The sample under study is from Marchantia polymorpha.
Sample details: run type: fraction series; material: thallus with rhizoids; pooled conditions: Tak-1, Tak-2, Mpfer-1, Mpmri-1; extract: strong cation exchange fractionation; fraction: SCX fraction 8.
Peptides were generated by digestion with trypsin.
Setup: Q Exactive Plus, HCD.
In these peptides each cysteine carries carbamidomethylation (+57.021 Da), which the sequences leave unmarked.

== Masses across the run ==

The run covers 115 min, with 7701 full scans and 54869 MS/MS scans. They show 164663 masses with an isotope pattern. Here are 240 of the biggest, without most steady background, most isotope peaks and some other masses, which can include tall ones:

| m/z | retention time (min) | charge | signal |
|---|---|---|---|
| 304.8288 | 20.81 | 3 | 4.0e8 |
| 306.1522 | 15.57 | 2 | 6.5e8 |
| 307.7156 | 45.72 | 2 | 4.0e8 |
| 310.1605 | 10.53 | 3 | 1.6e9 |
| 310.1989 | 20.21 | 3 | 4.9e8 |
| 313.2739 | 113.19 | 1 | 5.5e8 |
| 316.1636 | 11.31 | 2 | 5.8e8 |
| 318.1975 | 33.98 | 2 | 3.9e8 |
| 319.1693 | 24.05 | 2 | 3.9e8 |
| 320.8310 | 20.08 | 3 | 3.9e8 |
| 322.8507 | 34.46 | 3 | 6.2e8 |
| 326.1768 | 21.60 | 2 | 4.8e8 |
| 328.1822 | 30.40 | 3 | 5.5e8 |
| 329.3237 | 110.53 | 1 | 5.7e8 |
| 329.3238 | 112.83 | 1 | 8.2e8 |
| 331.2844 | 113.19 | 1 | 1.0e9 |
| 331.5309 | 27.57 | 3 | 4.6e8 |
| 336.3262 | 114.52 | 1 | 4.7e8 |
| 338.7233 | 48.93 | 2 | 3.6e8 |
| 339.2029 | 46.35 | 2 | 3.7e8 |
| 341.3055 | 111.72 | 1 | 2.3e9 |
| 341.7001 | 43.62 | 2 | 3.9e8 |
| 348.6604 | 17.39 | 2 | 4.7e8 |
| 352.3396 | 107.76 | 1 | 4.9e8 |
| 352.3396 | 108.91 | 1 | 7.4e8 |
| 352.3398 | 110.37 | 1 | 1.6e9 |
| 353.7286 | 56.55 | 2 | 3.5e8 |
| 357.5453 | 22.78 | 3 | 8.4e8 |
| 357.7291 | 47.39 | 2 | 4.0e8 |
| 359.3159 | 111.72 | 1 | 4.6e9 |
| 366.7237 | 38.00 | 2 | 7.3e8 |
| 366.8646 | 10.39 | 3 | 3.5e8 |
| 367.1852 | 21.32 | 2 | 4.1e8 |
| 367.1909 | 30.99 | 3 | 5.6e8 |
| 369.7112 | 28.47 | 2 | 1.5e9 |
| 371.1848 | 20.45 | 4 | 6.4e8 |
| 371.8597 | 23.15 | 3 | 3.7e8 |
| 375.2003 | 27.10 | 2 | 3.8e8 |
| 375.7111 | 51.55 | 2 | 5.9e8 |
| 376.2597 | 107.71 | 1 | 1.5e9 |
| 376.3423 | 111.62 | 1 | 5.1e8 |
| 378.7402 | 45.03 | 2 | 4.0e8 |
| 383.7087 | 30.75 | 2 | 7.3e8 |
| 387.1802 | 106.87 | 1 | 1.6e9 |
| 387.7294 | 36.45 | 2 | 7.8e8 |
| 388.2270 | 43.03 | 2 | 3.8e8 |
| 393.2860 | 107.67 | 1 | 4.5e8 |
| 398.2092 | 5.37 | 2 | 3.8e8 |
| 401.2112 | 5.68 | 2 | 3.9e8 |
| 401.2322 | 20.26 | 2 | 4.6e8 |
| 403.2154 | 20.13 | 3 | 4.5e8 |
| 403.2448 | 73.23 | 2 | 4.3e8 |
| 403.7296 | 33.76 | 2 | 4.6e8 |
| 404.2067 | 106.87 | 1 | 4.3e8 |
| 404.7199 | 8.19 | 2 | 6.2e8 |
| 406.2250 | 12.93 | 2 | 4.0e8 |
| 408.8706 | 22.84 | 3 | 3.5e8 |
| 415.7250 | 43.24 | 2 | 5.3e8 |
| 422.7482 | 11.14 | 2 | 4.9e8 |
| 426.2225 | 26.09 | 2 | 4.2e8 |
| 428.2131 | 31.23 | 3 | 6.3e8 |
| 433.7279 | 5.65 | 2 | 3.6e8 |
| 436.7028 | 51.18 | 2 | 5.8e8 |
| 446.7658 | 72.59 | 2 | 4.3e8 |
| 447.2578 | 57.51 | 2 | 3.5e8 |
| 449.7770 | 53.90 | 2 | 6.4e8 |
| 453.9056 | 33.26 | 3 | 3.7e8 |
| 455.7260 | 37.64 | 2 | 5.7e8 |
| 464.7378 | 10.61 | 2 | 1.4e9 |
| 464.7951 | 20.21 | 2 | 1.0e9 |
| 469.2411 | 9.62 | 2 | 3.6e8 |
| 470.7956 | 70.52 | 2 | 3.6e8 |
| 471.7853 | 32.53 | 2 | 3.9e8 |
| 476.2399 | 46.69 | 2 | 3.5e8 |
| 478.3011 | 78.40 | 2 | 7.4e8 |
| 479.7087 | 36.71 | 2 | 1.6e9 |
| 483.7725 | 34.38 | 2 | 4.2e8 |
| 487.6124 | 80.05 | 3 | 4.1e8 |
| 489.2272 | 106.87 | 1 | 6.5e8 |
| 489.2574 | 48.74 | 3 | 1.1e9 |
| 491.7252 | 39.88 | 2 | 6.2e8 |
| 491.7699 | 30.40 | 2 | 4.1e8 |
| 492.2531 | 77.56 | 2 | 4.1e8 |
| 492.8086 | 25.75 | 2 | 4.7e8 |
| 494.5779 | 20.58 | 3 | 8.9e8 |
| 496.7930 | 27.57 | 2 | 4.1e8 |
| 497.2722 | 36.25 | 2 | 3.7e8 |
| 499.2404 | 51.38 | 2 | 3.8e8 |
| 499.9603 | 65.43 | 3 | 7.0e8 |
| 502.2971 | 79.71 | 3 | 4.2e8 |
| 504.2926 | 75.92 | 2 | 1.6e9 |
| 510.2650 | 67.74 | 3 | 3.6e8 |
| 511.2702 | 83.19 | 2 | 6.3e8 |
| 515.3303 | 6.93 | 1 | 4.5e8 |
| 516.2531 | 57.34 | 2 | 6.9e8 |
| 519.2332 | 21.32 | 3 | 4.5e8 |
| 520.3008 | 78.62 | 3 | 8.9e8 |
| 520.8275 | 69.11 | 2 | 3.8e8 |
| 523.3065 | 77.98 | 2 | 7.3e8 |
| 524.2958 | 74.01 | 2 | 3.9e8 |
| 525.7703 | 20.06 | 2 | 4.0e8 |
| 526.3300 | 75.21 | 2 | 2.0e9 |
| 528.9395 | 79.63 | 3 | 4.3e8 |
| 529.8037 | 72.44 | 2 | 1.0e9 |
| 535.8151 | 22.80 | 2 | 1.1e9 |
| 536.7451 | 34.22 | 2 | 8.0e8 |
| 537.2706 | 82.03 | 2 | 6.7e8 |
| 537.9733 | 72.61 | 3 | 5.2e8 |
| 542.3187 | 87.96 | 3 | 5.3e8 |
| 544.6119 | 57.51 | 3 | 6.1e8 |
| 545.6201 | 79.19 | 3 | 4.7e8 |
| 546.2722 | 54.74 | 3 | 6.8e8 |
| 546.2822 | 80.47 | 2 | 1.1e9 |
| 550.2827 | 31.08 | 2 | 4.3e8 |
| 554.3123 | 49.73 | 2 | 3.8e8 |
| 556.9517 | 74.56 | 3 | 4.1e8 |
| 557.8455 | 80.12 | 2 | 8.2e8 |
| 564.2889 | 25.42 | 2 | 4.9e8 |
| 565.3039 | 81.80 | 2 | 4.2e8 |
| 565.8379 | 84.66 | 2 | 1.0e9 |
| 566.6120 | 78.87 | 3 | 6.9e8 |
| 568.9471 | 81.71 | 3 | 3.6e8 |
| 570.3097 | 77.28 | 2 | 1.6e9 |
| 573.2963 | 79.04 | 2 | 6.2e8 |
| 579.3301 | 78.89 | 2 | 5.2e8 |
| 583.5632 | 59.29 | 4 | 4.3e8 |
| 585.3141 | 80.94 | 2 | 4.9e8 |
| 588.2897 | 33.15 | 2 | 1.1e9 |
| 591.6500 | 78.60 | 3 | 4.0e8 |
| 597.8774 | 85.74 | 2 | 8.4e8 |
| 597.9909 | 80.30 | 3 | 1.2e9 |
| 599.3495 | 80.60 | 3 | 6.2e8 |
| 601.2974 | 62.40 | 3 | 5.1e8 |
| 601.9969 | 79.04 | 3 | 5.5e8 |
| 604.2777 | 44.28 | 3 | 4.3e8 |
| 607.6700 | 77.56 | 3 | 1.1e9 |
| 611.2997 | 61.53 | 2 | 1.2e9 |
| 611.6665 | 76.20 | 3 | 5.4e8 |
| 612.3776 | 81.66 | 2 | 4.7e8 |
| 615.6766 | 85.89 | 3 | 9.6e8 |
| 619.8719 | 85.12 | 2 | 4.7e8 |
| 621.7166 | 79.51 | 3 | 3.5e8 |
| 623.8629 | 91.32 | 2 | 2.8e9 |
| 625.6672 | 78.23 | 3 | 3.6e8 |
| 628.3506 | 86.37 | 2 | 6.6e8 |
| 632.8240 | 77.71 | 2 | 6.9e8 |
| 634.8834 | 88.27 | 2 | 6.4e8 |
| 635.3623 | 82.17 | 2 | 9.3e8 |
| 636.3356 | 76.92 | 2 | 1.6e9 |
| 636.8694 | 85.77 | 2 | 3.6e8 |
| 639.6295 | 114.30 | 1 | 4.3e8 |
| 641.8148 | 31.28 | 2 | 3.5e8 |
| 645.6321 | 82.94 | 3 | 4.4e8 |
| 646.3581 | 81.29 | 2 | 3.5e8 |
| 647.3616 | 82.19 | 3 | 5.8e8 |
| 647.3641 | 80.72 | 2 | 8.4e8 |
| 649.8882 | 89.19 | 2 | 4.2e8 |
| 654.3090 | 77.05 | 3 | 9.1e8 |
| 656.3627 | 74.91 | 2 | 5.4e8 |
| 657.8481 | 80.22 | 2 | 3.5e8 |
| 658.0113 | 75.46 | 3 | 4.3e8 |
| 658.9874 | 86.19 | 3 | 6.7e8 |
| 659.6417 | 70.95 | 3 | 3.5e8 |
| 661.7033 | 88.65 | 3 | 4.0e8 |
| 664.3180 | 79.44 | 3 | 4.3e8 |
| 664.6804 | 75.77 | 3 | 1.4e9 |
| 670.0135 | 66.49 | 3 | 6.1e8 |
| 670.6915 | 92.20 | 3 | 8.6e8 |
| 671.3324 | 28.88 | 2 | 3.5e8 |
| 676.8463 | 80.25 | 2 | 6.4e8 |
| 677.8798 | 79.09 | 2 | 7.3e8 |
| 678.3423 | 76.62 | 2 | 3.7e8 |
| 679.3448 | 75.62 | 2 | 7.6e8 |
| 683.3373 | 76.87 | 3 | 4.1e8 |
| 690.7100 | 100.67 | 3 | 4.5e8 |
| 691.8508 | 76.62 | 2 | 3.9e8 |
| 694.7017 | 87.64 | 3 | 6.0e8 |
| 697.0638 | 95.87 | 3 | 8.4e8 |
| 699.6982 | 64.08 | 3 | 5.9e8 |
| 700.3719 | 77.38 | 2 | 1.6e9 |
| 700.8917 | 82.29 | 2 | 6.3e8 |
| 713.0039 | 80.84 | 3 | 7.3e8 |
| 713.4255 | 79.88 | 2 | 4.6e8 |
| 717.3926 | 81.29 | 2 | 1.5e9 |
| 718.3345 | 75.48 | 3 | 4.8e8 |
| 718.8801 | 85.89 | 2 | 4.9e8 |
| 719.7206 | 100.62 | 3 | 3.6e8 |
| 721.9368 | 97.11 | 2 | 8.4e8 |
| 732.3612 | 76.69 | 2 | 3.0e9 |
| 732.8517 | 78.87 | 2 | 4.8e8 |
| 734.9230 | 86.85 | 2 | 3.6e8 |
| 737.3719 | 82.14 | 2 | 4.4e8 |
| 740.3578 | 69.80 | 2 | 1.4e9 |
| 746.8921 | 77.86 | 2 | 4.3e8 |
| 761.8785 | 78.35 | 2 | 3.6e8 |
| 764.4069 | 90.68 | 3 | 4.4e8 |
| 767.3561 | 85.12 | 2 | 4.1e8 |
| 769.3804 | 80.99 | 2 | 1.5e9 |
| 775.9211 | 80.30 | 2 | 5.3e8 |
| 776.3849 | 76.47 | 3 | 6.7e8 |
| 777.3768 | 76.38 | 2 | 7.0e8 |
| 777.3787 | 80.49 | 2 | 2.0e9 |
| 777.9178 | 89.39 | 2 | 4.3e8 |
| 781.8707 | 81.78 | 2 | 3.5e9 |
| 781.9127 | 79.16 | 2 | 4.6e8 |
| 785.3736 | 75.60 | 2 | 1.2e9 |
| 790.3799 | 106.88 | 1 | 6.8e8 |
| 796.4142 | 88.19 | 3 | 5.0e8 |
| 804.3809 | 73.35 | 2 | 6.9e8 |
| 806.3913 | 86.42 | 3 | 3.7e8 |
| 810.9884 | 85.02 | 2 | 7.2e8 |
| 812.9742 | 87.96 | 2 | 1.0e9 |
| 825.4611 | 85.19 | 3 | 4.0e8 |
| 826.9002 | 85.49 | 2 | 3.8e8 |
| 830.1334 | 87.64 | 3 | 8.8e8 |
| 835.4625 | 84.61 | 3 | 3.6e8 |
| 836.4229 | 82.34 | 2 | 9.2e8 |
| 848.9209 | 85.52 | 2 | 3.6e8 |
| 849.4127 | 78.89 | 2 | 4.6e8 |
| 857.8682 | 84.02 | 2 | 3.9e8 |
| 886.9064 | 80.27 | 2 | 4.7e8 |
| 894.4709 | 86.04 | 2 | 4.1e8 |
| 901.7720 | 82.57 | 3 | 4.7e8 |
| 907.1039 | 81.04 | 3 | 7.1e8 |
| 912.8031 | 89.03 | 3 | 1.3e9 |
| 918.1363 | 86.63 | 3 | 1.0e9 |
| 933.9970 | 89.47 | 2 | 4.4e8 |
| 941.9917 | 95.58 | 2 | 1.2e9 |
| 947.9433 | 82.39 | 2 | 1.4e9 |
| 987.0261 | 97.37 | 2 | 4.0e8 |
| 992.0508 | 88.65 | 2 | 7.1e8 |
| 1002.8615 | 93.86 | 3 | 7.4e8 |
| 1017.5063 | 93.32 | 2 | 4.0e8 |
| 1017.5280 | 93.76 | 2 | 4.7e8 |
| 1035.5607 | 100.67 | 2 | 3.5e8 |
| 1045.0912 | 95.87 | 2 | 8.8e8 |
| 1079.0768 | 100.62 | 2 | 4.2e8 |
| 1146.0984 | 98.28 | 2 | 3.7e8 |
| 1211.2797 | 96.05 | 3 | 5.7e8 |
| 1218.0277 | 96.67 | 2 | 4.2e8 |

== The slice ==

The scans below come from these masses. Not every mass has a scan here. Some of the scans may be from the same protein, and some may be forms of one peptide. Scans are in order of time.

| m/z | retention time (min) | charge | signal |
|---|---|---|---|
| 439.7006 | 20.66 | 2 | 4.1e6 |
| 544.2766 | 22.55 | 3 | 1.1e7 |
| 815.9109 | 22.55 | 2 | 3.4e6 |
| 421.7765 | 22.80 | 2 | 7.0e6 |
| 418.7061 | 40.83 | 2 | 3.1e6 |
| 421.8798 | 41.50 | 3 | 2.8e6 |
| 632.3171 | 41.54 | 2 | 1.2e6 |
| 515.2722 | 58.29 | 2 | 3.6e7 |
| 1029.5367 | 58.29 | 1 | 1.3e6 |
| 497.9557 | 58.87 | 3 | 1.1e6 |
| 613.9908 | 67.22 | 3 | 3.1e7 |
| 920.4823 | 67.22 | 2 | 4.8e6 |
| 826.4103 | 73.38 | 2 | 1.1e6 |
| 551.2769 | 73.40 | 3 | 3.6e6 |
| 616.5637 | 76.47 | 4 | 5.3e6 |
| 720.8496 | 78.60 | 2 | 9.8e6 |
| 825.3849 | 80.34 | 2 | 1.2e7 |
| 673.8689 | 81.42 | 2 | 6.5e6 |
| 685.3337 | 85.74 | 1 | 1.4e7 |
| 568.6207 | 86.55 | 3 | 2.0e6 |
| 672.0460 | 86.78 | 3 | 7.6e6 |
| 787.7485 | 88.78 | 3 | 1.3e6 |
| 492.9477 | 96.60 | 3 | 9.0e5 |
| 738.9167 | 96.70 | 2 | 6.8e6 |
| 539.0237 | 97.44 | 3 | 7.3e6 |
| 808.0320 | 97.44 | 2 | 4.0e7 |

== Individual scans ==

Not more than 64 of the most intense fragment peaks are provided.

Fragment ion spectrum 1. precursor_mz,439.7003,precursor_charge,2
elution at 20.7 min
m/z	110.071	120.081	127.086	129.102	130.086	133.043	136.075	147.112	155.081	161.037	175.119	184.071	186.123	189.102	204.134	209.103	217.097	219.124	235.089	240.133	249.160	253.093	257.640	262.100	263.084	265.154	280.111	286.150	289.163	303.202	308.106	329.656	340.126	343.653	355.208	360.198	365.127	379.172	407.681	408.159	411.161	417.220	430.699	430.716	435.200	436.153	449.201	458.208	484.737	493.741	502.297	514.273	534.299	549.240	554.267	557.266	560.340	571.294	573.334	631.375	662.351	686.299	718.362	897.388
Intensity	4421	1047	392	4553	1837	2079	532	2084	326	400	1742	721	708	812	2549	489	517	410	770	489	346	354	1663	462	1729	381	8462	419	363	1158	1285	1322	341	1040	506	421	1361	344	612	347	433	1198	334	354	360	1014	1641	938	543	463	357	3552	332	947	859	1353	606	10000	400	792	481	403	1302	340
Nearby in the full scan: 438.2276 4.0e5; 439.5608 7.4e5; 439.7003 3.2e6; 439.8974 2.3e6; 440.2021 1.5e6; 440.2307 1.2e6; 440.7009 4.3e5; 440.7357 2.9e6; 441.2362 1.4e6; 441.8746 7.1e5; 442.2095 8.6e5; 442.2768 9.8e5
Fragment annotation: 120.081: immonium F; 127.086: internal-GP-28; 133.043: a1; 155.081: internal-GP; 175.119: y1; 257.640: y5(2+); 280.111: a2; 286.150: y6(2+); 289.163: y2; 308.106: b2; 360.198: y3; 365.127: b3; 417.220: y4; 430.699: precursor-18(2+); 514.273: y5; 554.267: y6-17; 571.294: y6; 718.362: y7
First choice: CFGPGANR [near certain]

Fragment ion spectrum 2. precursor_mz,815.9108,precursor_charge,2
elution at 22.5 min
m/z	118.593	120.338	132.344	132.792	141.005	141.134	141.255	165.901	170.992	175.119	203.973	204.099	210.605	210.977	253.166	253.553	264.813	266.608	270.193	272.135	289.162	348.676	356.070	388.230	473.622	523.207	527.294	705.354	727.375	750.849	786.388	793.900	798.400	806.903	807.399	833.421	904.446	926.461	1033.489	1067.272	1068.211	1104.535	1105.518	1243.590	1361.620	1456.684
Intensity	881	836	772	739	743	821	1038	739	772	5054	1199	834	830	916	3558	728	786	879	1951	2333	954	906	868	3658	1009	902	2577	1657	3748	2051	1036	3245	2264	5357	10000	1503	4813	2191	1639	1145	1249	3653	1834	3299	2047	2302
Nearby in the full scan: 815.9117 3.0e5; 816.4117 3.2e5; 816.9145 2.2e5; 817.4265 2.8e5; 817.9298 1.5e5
Fragment annotation: 175.119: y1; 253.166: b2-17; 270.193: b2; 272.135: y2-17; 289.162: y2; 388.230: y3; 527.294: b4; 705.354: y6; 727.375: b6; 750.849: y13-17(2+); 798.400: b7; 806.903: precursor-18(2+); 807.399: precursor-17(2+); 833.421: y7; 904.446: y8; 926.461: b8; 1033.489: y9; 1104.535: y10; 1243.590: b11; 1361.620: y12; 1456.684: b13
First choice: LRQEAEAQSTEVNR [near certain]

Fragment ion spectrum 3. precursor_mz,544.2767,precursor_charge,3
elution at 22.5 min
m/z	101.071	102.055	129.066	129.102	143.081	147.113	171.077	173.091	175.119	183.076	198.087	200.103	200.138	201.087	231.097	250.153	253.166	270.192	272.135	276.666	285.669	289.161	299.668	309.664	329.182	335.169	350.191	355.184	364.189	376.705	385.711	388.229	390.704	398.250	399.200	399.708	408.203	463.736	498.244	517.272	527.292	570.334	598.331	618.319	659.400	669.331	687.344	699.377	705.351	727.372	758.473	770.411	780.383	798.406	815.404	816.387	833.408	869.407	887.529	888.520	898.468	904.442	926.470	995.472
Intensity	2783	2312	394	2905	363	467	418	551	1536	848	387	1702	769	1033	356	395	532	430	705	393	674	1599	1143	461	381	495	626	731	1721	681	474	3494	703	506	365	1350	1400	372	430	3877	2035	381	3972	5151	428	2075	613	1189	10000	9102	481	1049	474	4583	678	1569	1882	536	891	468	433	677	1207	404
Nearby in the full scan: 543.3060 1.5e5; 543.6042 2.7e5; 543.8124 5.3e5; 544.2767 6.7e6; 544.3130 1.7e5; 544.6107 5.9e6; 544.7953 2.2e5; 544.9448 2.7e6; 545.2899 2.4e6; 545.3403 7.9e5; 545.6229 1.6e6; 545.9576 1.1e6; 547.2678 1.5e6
Same neutral mass as scan 2, in a different charge state and at about the same time. Recurring here: that scan's b7, b8, y1, y2, y3, y6, y7 and y8.
Fragment annotation: 101.071: immonium Q; 102.055: immonium E; 173.091: internal-EA-28; 175.119: y1; 183.076: internal-EA-18; 200.103: internal-AQ; 201.087: internal-EA; 231.097: internal-TE; 253.166: b2-17; 270.192: b2; 272.135: y2-17; 289.161: y2; 299.668: b5(2+); 309.664: y5(2+); 355.184: b6-18(2+); 364.189: b6(2+); 388.229: y3; 390.704: b7-18(2+); 398.250: b3; 399.708: b7(2+); 408.203: y7-18(2+); 463.736: b8(2+); 498.244: b9-18(2+); 517.272: y4; 527.292: b4; 570.334: a5; 598.331: b5; 618.319: y5; 687.344: y6-18; 699.377: a6; 705.351: y6; 727.372: b6; 770.411: a7; 798.406: b7; 815.404: y7-18; 816.387: y7-17; 833.408: y7; 898.468: a8; 904.442: y8; 926.470: b8
First choice: LRQEAEAQSTEVNR [near certain]

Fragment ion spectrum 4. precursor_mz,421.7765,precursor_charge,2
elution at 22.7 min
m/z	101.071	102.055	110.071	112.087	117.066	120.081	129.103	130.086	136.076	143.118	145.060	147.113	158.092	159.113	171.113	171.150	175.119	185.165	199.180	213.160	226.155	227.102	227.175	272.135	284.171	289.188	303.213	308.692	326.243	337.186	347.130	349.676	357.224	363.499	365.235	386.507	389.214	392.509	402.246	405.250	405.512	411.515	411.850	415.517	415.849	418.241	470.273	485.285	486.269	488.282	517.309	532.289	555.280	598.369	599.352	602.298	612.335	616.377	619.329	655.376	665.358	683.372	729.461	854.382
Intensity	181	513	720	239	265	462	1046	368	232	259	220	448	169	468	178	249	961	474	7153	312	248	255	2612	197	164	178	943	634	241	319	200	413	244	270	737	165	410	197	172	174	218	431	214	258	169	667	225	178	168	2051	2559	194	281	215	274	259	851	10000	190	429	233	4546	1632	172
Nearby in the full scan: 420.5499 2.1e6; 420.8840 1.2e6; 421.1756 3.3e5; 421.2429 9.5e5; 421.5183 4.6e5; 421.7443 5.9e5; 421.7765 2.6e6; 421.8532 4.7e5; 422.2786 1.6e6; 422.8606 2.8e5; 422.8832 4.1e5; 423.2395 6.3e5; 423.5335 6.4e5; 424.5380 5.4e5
Fragment annotation: 112.087: immonium R-17; 129.103: y1-18; 130.086: y1-17; 147.113: y1; 185.165: internal-IV-28; 199.180: a2; 213.160: internal-IV; 227.175: b2; 272.135: internal-DR; 303.213: y2; 308.692: y5(2+); 326.243: b3; 365.235: y6(2+); 418.241: y3; 470.273: internal-VVDR; 517.309: y4; 598.369: y5-18; 599.352: y5-17; 616.377: y5; 729.461: y6
First choice: IIVVDRK [very likely]

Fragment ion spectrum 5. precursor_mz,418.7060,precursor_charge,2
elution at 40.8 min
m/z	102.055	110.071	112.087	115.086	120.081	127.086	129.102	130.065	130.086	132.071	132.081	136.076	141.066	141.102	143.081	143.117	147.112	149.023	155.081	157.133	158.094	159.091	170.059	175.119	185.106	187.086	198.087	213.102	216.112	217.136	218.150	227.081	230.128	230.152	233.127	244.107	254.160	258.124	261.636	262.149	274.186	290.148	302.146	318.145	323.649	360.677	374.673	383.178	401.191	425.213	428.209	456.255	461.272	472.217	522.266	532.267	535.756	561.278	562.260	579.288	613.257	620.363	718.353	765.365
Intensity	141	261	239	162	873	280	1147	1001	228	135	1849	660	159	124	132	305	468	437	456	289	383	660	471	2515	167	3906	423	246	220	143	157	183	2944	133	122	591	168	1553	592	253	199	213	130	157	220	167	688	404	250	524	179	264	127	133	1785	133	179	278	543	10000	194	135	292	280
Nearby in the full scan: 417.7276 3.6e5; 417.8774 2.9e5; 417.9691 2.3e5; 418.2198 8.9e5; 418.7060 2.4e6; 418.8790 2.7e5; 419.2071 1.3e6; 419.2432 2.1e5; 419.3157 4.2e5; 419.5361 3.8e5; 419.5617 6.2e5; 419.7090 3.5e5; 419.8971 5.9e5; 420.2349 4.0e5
Fragment annotation: 112.087: immonium R-17; 127.086: internal-GP-28; 136.076: immonium Y; 155.081: internal-GP; 158.094: y1-17; 159.091: immonium W; 175.119: y1; 216.112: internal-WG-28; 230.128: a2; 244.107: internal-WG; 258.124: b2; 261.636: y4(2+); 262.149: y2; 290.148: y5(2+); 318.145: internal-GPY; 374.673: y6-17(2+); 425.213: y3; 522.266: y4; 561.278: y5-18; 562.260: y5-17; 579.288: y5; 765.365: y6
First choice: AWGPYSR [near certain]

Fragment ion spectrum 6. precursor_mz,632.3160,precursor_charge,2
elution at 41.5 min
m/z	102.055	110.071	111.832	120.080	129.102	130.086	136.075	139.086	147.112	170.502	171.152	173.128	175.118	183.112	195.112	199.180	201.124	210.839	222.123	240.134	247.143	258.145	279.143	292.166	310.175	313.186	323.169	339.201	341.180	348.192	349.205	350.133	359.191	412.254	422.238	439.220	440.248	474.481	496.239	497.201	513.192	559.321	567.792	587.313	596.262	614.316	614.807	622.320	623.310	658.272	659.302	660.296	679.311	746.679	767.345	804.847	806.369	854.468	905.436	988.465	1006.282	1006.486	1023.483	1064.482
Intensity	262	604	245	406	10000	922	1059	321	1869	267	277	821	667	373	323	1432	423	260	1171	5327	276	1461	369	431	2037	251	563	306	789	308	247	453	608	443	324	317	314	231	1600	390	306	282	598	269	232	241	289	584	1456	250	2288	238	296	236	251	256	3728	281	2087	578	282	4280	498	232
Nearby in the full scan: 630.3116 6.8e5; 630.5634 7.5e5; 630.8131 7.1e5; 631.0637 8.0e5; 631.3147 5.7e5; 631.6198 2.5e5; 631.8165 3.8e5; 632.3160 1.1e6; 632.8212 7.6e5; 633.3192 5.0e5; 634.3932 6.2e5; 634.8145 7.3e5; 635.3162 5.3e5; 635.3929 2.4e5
Fragment annotation: 102.055: a1; 120.080: immonium F; 129.102: y1-18; 130.086: y1-17; 136.075: immonium Y; 147.112: y1; 173.128: internal-TV-28; 183.112: internal-TV-18; 201.124: internal-TV; 240.134: b2-18; 247.143: internal-VF; 258.145: b2; 292.166: y2-18; 310.175: y2; 341.180: b3-18; 348.192: internal-TVF; 350.133: internal-YGE; 359.191: b3; 439.220: y3; 440.248: b4-18; 496.239: y4; 497.201: internal-FYGE; 513.192: internal-YGEY; 567.792: y9(2+); 587.313: b5-18; 623.310: precursor-18(2+); 659.302: y5; 806.369: y6; 905.436: y7; 988.465: y8-18; 1006.486: y8
First choice: EKTVFYGEYK [near certain]

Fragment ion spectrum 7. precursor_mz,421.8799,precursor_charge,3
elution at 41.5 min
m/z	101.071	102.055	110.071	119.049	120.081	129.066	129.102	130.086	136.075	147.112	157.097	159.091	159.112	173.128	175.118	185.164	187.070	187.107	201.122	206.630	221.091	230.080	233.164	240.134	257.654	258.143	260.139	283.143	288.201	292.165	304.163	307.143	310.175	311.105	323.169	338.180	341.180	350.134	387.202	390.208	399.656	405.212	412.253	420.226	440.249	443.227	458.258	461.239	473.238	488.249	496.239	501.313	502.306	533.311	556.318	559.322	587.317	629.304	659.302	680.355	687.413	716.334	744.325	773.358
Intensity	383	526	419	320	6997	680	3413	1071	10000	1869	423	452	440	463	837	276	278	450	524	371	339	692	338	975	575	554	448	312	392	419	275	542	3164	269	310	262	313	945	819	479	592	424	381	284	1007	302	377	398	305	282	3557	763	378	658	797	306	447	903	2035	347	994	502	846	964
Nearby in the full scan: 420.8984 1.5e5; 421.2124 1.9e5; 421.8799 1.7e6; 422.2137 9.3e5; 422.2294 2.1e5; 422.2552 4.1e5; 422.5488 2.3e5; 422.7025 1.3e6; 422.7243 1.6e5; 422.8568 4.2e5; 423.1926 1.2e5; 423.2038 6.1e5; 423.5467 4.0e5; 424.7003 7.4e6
The same neutral mass as scan 6, at another charge and at about the same time. Shared peaks include that scan's b2, y1, y2, y4 and y5.
Fragment annotation: 102.055: a1; 120.081: immonium F; 129.102: y1-18; 130.086: y1-17; 136.075: immonium Y; 147.112: y1; 173.128: internal-TV-28; 187.070: internal-GE; 201.122: internal-TV; 221.091: internal-YG; 240.134: b2-18; 258.143: b2; 292.165: y2-18; 310.175: y2; 341.180: b3-18; 350.134: internal-YGE; 440.249: b4-18; 458.258: b4; 496.239: y4; 587.317: b5-18; 659.302: y5
First choice: EKTVFYGEYK [near certain]

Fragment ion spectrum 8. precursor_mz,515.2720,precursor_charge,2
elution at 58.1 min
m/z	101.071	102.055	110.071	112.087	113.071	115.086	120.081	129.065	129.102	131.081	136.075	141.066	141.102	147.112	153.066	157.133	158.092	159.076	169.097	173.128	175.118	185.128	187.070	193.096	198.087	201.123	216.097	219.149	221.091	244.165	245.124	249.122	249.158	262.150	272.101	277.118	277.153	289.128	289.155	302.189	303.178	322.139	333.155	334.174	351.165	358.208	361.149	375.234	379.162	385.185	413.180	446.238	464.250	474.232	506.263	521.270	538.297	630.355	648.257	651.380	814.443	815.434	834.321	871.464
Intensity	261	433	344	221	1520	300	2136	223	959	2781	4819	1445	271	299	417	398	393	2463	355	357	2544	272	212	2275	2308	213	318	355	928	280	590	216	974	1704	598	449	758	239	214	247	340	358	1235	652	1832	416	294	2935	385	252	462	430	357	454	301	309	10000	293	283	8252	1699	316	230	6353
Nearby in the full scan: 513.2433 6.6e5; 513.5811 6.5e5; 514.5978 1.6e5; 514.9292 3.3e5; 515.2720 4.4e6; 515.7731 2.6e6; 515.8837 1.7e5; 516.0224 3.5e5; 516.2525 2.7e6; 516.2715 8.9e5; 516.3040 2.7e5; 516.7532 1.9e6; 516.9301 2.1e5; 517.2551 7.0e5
Fragment annotation: 112.087: immonium R-17; 131.081: a2; 136.075: immonium Y; 141.066: b2-18; 158.092: y1-17; 159.076: b2; 173.128: internal-LS-28; 175.118: y1; 193.096: internal-GY-28; 198.087: b3-18; 201.123: internal-LS; 216.097: b3; 221.091: internal-GY; 245.124: y2-17; 249.158: internal-YL-28; 262.150: y2; 277.153: internal-YL; 322.139: internal-TGY; 334.174: internal-GYL; 351.165: a4; 358.208: y3-17; 361.149: b4-18; 375.234: y3; 379.162: b4; 474.232: b5-18; 506.263: precursor-18(2+); 521.270: y4-17; 538.297: y4; 651.380: y5; 814.443: y6; 871.464: y7
First choice: GTGYLYLSR [near certain]

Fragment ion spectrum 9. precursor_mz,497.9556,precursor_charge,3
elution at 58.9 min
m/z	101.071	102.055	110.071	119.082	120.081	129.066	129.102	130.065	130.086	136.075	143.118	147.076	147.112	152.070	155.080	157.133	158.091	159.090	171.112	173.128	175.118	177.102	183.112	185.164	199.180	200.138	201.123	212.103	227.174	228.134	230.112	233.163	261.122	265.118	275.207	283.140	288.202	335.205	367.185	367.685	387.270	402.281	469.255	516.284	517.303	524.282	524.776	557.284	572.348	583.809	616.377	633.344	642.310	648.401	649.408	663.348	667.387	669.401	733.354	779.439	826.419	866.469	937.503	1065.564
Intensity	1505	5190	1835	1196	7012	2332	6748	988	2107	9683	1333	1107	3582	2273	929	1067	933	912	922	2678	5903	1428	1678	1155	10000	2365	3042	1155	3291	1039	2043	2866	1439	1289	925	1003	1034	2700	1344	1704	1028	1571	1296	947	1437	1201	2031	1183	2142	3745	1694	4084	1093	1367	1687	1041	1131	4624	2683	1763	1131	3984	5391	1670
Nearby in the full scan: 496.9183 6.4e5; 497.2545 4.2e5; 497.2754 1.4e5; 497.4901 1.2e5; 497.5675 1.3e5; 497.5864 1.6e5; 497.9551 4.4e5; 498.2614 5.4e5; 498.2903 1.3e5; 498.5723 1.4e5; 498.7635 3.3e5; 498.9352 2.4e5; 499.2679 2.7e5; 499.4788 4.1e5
Fragment annotation: 101.071: immonium Q; 136.075: immonium Y; 158.091: y1-17; 175.118: y1; 199.180: a2; 227.174: b2; 402.281: y3; 469.255: y8(2+); 517.303: y4; 524.282: y9-18(2+); 524.776: y9-17(2+); 583.809: y10(2+); 616.377: y5; 633.344: y11(2+); 779.439: y6; 866.469: y7; 937.503: y8; 1065.564: y9
First choice: LIVTQASYVDKVR [near certain]

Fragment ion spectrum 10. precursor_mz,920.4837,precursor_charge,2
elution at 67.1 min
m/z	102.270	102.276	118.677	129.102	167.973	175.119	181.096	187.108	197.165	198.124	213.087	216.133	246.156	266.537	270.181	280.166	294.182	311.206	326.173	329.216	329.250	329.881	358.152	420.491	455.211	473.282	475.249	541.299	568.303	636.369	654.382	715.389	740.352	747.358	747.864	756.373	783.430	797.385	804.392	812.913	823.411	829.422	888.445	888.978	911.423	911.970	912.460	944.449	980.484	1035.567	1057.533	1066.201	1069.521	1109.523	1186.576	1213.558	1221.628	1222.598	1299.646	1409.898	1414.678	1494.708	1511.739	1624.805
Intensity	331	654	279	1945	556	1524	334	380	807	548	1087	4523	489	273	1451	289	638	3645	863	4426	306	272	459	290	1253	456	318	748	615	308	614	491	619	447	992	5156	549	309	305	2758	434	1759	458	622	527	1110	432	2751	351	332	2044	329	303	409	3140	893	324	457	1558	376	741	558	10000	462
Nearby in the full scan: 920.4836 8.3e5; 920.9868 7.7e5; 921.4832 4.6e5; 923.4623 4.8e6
Fragment annotation: 175.119: y1; 198.124: b2-18; 213.087: internal-PD; 216.133: b2; 246.156: y2; 311.206: b3-18; 329.216: b3; 455.211: internal-PDIE; 473.282: y4; 541.299: b5; 636.369: b6-18; 654.382: b6; 715.389: y6; 747.358: y13-18(2+); 747.864: y13-17(2+); 756.373: y13(2+); 783.430: b7; 804.392: y14-17(2+); 812.913: y14(2+); 829.422: y7; 911.970: precursor-17(2+); 944.449: y8; 1057.533: y9; 1186.576: y10; 1222.598: b11-17; 1299.646: y11; 1414.678: y12; 1494.708: y13-17; 1511.739: y13; 1624.805: y14
First choice: SKLPDIEIDNNQNLAR [near certain]

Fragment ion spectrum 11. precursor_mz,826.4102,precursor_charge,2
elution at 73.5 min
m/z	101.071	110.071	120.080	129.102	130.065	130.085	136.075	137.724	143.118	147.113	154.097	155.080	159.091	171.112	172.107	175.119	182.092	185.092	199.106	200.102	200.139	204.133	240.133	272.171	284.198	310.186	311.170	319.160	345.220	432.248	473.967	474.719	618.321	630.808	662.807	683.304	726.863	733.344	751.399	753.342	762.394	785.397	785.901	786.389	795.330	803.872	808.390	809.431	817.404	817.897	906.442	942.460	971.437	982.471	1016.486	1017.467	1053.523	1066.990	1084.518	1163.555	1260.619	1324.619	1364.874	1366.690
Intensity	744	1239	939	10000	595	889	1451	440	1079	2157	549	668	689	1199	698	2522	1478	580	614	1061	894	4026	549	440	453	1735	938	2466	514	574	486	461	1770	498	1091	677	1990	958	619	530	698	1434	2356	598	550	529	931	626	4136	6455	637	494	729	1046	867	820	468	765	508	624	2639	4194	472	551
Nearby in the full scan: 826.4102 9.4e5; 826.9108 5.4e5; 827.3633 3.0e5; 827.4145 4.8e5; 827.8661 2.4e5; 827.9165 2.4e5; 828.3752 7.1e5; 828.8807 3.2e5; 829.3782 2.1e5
Fragment annotation: 101.071: a1; 120.080: immonium F; 129.102: y1-18; 130.085: y1-17; 147.113: y1; 159.091: immonium W; 172.107: a2; 182.092: b2-18; 200.102: b2; 200.139: internal-AK; 204.133: y2; 310.186: b3-18; 311.170: b3-17; 319.160: y3; 432.248: y4; 618.321: y5; 662.807: y11(2+); 726.863: y12(2+); 733.344: y6; 817.404: precursor-18(2+); 817.897: precursor-17(2+); 1016.486: b9-18; 1017.467: b9-17; 1260.619: y11-64; 1324.619: y11
First choice: QAKPFM(ox)TVDWIDGK [near certain]

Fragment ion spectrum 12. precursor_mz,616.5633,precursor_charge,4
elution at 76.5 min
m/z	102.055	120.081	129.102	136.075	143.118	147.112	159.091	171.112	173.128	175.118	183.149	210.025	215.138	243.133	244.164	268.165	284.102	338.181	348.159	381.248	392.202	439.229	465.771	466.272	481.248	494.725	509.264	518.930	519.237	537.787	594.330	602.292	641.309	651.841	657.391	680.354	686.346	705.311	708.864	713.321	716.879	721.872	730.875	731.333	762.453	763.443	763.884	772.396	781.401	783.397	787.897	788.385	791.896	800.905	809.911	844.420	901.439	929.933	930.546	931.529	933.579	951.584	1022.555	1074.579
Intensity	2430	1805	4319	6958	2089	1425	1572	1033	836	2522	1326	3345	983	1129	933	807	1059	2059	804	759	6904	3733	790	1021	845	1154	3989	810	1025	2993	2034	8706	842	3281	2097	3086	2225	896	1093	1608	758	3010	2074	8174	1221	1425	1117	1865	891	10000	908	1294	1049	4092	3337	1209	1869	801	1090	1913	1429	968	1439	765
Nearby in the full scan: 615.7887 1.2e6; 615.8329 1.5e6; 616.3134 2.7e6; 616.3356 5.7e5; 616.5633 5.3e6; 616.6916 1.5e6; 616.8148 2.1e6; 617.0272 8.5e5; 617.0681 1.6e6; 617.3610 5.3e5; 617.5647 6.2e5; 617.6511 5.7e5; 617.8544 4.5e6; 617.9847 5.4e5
Fragment annotation: 102.055: immonium E; 129.102: a2; 136.075: immonium Y; 143.118: internal-GL-28; 171.112: internal-GL; 175.118: y1; 215.138: internal-LE-28; 243.133: internal-LE; 338.181: y2; 439.229: y3; 481.248: b9(2+); 537.787: b10(2+); 594.330: b11(2+); 602.292: y4; 651.841: b12(2+); 680.354: b13(2+); 713.321: y5-18; 721.872: b14-18(2+); 730.875: b14(2+); 731.333: y5; 772.396: b15-18(2+); 781.401: b15(2+); 788.385: y21(3+); 800.905: b16-18(2+); 809.911: b16(2+); 844.420: y6; 901.439: y7
First choice: VGDHLDRPALIDGTTGLEYTYR at M+1 [near certain]

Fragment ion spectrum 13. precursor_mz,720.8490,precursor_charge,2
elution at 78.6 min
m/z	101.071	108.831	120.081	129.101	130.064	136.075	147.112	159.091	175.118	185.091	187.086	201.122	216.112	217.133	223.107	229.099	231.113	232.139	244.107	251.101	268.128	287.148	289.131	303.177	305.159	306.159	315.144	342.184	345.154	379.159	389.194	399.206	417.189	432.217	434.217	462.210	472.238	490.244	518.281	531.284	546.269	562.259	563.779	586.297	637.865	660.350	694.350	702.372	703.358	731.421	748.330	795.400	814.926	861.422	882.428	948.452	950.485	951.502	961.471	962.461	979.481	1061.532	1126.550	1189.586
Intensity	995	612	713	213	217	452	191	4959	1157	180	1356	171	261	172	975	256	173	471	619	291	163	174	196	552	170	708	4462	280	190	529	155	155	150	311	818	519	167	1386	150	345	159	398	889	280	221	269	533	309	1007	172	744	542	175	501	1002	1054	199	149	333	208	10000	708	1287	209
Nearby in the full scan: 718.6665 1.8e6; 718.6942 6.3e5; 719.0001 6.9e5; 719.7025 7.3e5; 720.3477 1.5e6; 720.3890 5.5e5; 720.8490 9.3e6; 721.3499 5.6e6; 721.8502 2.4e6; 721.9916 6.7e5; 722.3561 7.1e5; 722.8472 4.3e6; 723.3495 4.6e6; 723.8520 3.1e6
Fragment annotation: 101.071: a2; 120.081: immonium F; 136.075: immonium Y; 159.091: immonium W; 175.118: y1; 185.091: internal-PS; 216.112: internal-GW-28; 244.107: internal-GW; 287.148: a3; 303.177: y2; 315.144: b3; 389.194: y6-18(2+); 432.217: y3; 434.217: a4; 462.210: b4; 490.244: y8(2+); 531.284: y4; 563.779: y9(2+); 694.350: y5; 795.400: y6; 882.428: y7; 961.471: y8-18; 962.461: y8-17; 979.481: y8; 1126.550: y9
First choice: AGWFPSTYVEQR [near certain]

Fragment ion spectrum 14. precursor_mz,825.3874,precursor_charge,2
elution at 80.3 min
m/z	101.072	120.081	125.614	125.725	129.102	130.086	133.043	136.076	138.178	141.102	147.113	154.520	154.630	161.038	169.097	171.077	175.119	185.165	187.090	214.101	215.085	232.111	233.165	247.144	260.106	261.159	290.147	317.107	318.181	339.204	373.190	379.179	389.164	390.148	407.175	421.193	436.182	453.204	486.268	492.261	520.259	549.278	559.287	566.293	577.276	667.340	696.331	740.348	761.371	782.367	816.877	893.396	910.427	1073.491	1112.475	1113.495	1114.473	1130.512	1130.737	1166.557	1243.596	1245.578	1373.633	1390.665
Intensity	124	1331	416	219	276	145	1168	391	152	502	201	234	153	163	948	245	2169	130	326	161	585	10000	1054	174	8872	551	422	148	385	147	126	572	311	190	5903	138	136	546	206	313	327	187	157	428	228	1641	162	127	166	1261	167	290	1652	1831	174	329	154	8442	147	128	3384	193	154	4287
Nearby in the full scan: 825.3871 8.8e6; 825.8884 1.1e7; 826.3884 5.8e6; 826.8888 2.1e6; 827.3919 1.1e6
Fragment annotation: 101.072: immonium Q; 120.081: immonium F; 133.043: a1; 136.076: immonium Y; 175.119: y1; 232.111: a2; 233.165: internal-FL-28; 247.144: internal-VF; 260.106: b2; 261.159: internal-FL; 290.147: y2; 318.181: internal-FLG; 379.179: a3; 389.164: b3-18; 407.175: b3; 436.182: y3-17; 492.261: a4; 520.259: b4; 566.293: y4; 577.276: b5; 667.340: y5; 740.348: b6; 782.367: y6; 816.877: precursor-17(2+); 893.396: y7-17; 910.427: y7; 1073.491: y8; 1113.495: y9-17; 1130.512: y9; 1243.596: y10; 1373.633: y11-17; 1390.665: y11
First choice: CVFLGYQDTLYDR [near certain]

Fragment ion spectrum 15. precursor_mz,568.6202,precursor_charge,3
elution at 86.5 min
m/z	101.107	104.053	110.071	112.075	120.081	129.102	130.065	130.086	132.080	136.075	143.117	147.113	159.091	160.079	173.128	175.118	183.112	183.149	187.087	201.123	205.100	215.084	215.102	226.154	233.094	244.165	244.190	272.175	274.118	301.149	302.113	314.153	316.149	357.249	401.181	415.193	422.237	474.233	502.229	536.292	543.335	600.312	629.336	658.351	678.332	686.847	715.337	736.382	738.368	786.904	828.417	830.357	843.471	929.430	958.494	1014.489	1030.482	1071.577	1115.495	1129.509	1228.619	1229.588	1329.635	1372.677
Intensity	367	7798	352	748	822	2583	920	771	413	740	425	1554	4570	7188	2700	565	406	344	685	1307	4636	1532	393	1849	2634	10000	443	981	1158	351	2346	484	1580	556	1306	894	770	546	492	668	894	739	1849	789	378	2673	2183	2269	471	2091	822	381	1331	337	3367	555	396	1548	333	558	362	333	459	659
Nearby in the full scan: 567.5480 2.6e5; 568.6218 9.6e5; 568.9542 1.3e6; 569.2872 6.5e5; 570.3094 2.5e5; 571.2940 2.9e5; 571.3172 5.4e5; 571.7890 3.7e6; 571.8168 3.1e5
Fragment annotation: 101.107: immonium K; 104.053: immonium M; 129.102: y1-18; 130.086: y1-17; 147.113: y1; 159.091: immonium W; 173.128: internal-TV-28; 183.112: internal-TV-18; 201.123: internal-TV; 205.100: a2; 215.084: b2-18; 215.102: internal-VD; 226.154: y2-18; 233.094: b2; 244.165: y2; 274.118: internal-DW-28; 301.149: internal-DGK; 302.113: internal-DW; 314.153: b3-18; 316.149: internal-TVD; 357.249: y3; 401.181: internal-VDW; 415.193: internal-DWI; 422.237: y7(2+); 502.229: internal-TVDW; 536.292: y9(2+); 543.335: y4; 629.336: y10(2+); 658.351: y5; 678.332: y11-17(2+); 686.847: y11(2+); 736.382: y12(2+); 786.904: y13(2+); 843.471: y7; 958.494: y8; 1071.577: y9; 1372.677: y11
First choice: MTVDWIDGKDWLPK [near certain]

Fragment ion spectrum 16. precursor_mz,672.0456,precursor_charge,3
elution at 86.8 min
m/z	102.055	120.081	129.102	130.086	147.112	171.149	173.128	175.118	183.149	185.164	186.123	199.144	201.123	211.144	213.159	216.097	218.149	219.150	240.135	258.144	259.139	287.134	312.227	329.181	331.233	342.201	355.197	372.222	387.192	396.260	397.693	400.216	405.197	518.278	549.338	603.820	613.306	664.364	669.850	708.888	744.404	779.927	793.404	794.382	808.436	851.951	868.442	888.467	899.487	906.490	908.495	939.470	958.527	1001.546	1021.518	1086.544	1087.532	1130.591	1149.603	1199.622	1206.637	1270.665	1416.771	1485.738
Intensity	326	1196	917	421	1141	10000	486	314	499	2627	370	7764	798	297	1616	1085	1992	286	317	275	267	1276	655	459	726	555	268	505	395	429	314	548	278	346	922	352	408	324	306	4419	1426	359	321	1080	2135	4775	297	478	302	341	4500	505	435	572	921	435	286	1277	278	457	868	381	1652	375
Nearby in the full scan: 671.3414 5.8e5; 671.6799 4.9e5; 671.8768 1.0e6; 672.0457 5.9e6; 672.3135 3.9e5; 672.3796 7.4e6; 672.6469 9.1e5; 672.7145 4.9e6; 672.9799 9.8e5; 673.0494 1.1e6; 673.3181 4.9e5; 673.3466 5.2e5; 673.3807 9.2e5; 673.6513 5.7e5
Fragment annotation: 102.055: immonium E; 120.081: immonium F; 129.102: y1-18; 130.086: y1-17; 147.112: y1; 171.149: a2; 183.149: internal-PL-28; 185.164: internal-VL-28; 186.123: internal-GK; 199.144: b2; 201.123: y2-17; 211.144: internal-PL; 213.159: internal-VL; 216.097: internal-SGA; 218.149: y2; 219.150: y2 iso1; 240.135: internal-AAP; 258.144: internal-LSG; 287.134: internal-SGAA; 312.227: b3; 329.181: internal-LSGA; 331.233: y3; 396.260: internal-PLGK; 549.338: y5; 603.820: y11(2+); 664.364: y6; 708.888: y13(2+); 744.404: y14(2+); 779.927: y15(2+); 793.404: y7; 808.436: y16(2+); 851.951: y17(2+); 899.487: y18-18(2+); 906.490: y8; 908.495: y18(2+); 1021.518: y9; 1149.603: y10; 1206.637: y11; 1416.771: y13
First choice: VVLSGAAPLGKDLEDAFIAK [near certain]

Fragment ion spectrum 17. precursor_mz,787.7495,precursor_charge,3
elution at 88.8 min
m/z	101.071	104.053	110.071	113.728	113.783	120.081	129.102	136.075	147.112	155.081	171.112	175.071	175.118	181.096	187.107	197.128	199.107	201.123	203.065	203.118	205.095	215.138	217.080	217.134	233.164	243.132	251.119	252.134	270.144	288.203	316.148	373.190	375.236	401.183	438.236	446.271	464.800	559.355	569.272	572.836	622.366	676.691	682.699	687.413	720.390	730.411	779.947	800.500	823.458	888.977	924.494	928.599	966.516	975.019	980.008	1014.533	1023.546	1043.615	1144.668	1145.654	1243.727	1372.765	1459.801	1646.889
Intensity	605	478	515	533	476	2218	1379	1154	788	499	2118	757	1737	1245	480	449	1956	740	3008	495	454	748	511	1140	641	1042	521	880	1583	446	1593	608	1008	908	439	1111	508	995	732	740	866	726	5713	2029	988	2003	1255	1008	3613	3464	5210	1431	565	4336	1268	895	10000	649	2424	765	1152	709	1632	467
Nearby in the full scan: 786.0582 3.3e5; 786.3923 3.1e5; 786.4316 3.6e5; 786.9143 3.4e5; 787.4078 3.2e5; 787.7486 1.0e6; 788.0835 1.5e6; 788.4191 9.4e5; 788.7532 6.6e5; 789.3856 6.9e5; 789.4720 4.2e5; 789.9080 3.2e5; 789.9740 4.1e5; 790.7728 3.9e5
Fragment annotation: 101.071: immonium Q; 104.053: immonium M; 171.112: internal-PT-28; 175.071: a2; 175.118: y1; 181.096: internal-PT-18; 187.107: internal-SV; 199.107: internal-PT; 201.123: internal-VT; 203.065: b2; 217.080: internal-SE; 252.134: internal-PTA-18; 270.144: internal-PTA; 288.203: y2; 316.148: b3; 375.236: y3; 401.183: internal-PTAM; 446.271: y4; 464.800: y8(2+); 559.355: y5; 572.836: y10(2+); 622.366: y11(2+); 682.699: y19(3+); 687.413: y6; 720.390: y20(3+); 730.411: y13(2+); 779.947: y14(2+); 800.500: y7; 823.458: y15(2+); 888.977: y16(2+); 924.494: y17(2+); 928.599: y8; 966.516: y18-17(2+); 975.019: y18(2+); 1014.533: y19-18(2+); 1023.546: y19(2+); 1043.615: y9; 1144.668: y10; 1243.727: y11; 1372.765: y12; 1459.801: y13
First choice: SDLPTAMSVSEVTDKLQLASLR [near certain]

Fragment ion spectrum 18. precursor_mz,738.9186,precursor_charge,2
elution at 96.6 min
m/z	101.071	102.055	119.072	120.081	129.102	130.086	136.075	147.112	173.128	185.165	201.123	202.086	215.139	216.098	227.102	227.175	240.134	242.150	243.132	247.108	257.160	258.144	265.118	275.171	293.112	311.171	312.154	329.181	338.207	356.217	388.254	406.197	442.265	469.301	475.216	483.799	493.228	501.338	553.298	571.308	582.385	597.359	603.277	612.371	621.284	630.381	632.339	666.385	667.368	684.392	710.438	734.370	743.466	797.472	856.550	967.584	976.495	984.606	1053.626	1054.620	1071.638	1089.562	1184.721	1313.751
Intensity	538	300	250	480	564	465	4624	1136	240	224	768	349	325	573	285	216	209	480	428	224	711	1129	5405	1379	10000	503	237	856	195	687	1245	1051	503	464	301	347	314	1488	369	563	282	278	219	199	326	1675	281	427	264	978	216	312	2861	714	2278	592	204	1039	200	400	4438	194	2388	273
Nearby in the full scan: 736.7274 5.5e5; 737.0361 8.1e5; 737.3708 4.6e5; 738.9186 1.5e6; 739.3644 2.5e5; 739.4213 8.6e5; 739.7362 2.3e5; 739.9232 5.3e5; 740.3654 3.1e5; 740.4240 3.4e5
Fragment annotation: 101.071: immonium Q; 102.055: immonium E; 129.102: y1-18; 130.086: y1-17; 136.075: immonium Y; 147.112: y1; 173.128: internal-IS-28; 201.123: internal-IS; 215.139: internal-EI-28; 216.098: internal-SQ; 227.175: internal-LL; 242.150: internal-QL; 243.132: internal-EI; 257.160: y2-18; 258.144: y2-17; 265.118: a2; 275.171: y2; 293.112: b2; 311.171: internal-ISQ-18; 329.181: internal-ISQ; 338.207: internal-LLE-18; 356.217: internal-LLE; 388.254: y3; 406.197: b3; 442.265: internal-ISQL; 469.301: internal-LLEL; 475.216: b4-18; 483.799: y8-18(2+); 493.228: b4; 501.338: y4; 603.277: b5-18; 612.371: y5-18; 621.284: b5; 630.381: y5; 734.370: b6; 743.466: y6; 856.550: y7; 967.584: y8-17; 976.495: b8; 984.606: y8; 1053.626: y9-18; 1054.620: y9-17; 1071.638: y9; 1184.721: y10
First choice: YEISQLLELIQK [near certain]

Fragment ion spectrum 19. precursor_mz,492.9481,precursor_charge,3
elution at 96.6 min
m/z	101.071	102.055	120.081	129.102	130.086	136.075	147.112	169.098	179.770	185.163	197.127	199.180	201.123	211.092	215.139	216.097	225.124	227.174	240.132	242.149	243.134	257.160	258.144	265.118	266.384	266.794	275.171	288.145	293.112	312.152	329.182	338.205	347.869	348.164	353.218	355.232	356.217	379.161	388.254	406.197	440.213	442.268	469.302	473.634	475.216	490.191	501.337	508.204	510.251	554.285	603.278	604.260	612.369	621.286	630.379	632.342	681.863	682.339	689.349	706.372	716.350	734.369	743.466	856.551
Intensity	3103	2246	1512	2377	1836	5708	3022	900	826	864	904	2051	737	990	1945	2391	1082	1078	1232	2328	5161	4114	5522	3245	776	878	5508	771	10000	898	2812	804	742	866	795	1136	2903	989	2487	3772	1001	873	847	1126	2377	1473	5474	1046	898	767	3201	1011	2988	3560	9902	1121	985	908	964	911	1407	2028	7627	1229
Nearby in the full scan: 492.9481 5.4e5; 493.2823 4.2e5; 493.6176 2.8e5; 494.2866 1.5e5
Same neutral mass as scan 18, at another charge and at about the same time. The peaks in common include scan 18's b6, y1, y2, y3, y4, y5, y6 and y7.
Fragment annotation: 101.071: immonium Q; 102.055: immonium E; 129.102: y1-18; 130.086: y1-17; 136.075: immonium Y; 147.112: y1; 199.180: internal-LL-28; 201.123: internal-IS; 215.139: internal-EI-28; 216.097: internal-SQ; 225.124: internal-EI-18; 227.174: internal-LL; 242.149: internal-QL; 243.134: internal-EI; 257.160: y2-18; 258.144: y2-17; 265.118: a2; 275.171: y2; 293.112: b2; 329.182: internal-ISQ; 338.205: internal-LLE-18; 355.232: internal-QLL; 356.217: internal-LLE; 388.254: y3; 406.197: b3; 442.268: internal-ISQL; 469.302: internal-LLEL; 475.216: b4-18; 501.337: y4; 603.278: b5-18; 604.260: b5-17; 612.369: y5-18; 621.286: b5; 630.379: y5; 706.372: a6; 734.369: b6; 743.466: y6; 856.551: y7
First choice: YEISQLLELIQK [near certain]

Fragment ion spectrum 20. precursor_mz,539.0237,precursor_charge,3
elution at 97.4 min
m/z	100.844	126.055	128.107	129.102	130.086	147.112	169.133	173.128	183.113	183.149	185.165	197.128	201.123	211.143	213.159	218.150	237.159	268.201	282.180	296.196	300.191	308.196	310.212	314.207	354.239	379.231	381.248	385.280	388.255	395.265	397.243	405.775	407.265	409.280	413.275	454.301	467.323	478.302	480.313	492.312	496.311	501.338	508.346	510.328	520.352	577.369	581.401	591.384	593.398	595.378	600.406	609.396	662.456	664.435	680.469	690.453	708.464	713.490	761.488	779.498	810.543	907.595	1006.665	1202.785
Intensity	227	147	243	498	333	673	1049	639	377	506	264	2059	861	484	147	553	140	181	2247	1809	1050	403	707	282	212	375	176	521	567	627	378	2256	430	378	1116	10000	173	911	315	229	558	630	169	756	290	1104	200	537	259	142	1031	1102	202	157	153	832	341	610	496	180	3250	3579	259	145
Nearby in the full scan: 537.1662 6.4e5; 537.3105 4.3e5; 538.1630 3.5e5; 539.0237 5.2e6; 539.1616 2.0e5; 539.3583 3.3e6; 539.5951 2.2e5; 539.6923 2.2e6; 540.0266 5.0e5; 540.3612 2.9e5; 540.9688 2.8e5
Fragment annotation: 129.102: y1-18; 130.086: y1-17; 147.112: y1; 169.133: internal-PV-28; 173.128: a2; 183.113: b2-18; 183.149: internal-LP-28; 185.165: internal-VL-28; 197.128: internal-PV; 201.123: b2; 211.143: internal-LP; 213.159: internal-VL; 218.150: y2; 282.180: b3-18; 296.196: internal-PVV; 300.191: b3; 308.196: internal-PPI; 310.212: internal-VLP; 314.207: y3-17; 385.280: a4; 388.255: y4; 395.265: b4-18; 405.775: y8(2+); 407.265: internal-VPPI; 409.280: internal-VLPV; 413.275: b4; 454.301: y9(2+); 480.313: internal-PIVLG; 492.312: b5-18; 501.338: y5; 510.328: b5; 520.352: internal-PPIVL; 577.369: internal-PPIVLG; 581.401: a6; 591.384: b6-18; 593.398: internal-PIVLGI; 600.406: y6; 609.396: b6; 680.469: a7; 690.453: b7-18; 708.464: b7; 713.490: y7; 810.543: y8; 907.595: y9; 1006.665: y10; 1202.785: y12
First choice: VTVLPVVPPIVLGIAK [near certain]

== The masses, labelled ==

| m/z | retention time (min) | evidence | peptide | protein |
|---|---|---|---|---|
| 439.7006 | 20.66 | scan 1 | CFGPGANR | Pectinesterase (A0A176VVN6) |
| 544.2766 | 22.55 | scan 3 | LRQEAEAQSTEVNR | SH3 domain-containing protein (A0A176WAX3) |
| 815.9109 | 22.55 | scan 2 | LRQEAEAQSTEVNR | SH3 domain-containing protein (A0A176WAX3) |
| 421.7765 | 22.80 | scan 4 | IIVVDRK | Pectinesterase (A0A176VVN6) |
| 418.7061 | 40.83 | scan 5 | AWGPYSR | Pectinesterase (A0A176VVN6) |
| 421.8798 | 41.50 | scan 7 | EKTVFYGEYK | Pectinesterase (A0A176VVN6) |
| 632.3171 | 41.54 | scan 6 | EKTVFYGEYK | Pectinesterase (A0A176VVN6) |
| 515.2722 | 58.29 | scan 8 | GTGYLYLSR | Pectinesterase (A0A176VVN6) |
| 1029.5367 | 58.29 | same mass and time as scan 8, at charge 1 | GTGYLYLSR | Pectinesterase (A0A176VVN6) |
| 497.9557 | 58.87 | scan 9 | LIVTQASYVDKVR | 4-coumarate--CoA ligase (A0A176VST6) |
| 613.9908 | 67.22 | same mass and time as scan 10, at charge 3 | SKLPDIEIDNNQNLAR | 4-coumarate--CoA ligase (A0A176VST6) |
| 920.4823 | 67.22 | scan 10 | SKLPDIEIDNNQNLAR | 4-coumarate--CoA ligase (A0A176VST6) |
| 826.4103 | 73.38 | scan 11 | QAKPFM(ox)TVDWIDGK | Pectinesterase (A0A176VVN6) |
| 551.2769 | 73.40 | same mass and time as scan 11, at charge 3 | QAKPFM(ox)TVDWIDGK | Pectinesterase (A0A176VVN6) |
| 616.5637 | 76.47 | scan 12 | VGDHLDRPALIDGTTGLEYTYR at M+1 | 4-coumarate--CoA ligase (A0A176VST6) |
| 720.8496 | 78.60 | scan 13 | AGWFPSTYVEQR | SH3 domain-containing protein (A0A176WAX3) |
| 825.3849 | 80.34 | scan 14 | CVFLGYQDTLYDR | Pectinesterase (A0A176VVN6) |
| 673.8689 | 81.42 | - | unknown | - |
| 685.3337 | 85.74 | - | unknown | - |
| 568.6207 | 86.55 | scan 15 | MTVDWIDGKDWLPK | Pectinesterase (A0A176VVN6) |
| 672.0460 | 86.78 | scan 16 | VVLSGAAPLGKDLEDAFIAK | 4-coumarate--CoA ligase (A0A176VST6) |
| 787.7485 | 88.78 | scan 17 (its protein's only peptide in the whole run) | SDLPTAMSVSEVTDKLQLASLR | Toprim domain-containing protein (A0A176W0Z7) (rests on one peptide) |
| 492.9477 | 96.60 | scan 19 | YEISQLLELIQK | 4-coumarate--CoA ligase (A0A176VST6) |
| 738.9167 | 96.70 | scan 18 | YEISQLLELIQK | 4-coumarate--CoA ligase (A0A176VST6) |
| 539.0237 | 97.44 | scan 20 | VTVLPVVPPIVLGIAK | 4-coumarate--CoA ligase (A0A176VST6) |
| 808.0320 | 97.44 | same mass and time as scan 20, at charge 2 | VTVLPVVPPIVLGIAK | 4-coumarate--CoA ligase (A0A176VST6) |

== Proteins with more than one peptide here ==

- Scans 1, 4, 5, 6, 7, 8, 11, 14 and 15: 8 peptides of Pectinesterase (AXG93_2931s1060, A0A176VVN6). These scans cover residues 80-86, 206-218, 282-297, 323-340 and 354-372 of its 375 residues.
- Scans 2, 3 and 13: 2 peptides of SH3 domain-containing protein (AXG93_4201s1390, A0A176WAX3). These scans cover residues 322-335 and 502-513 of its 525 residues.
- Scans 9, 10, 12, 16, 18, 19 and 20: 6 peptides of 4-coumarate--CoA ligase (AXG93_1953s1040, A0A176VST6). These scans cover residues 31-46, 52-73, 144-156, 274-285, 288-303 and 317-336 of its 549 residues.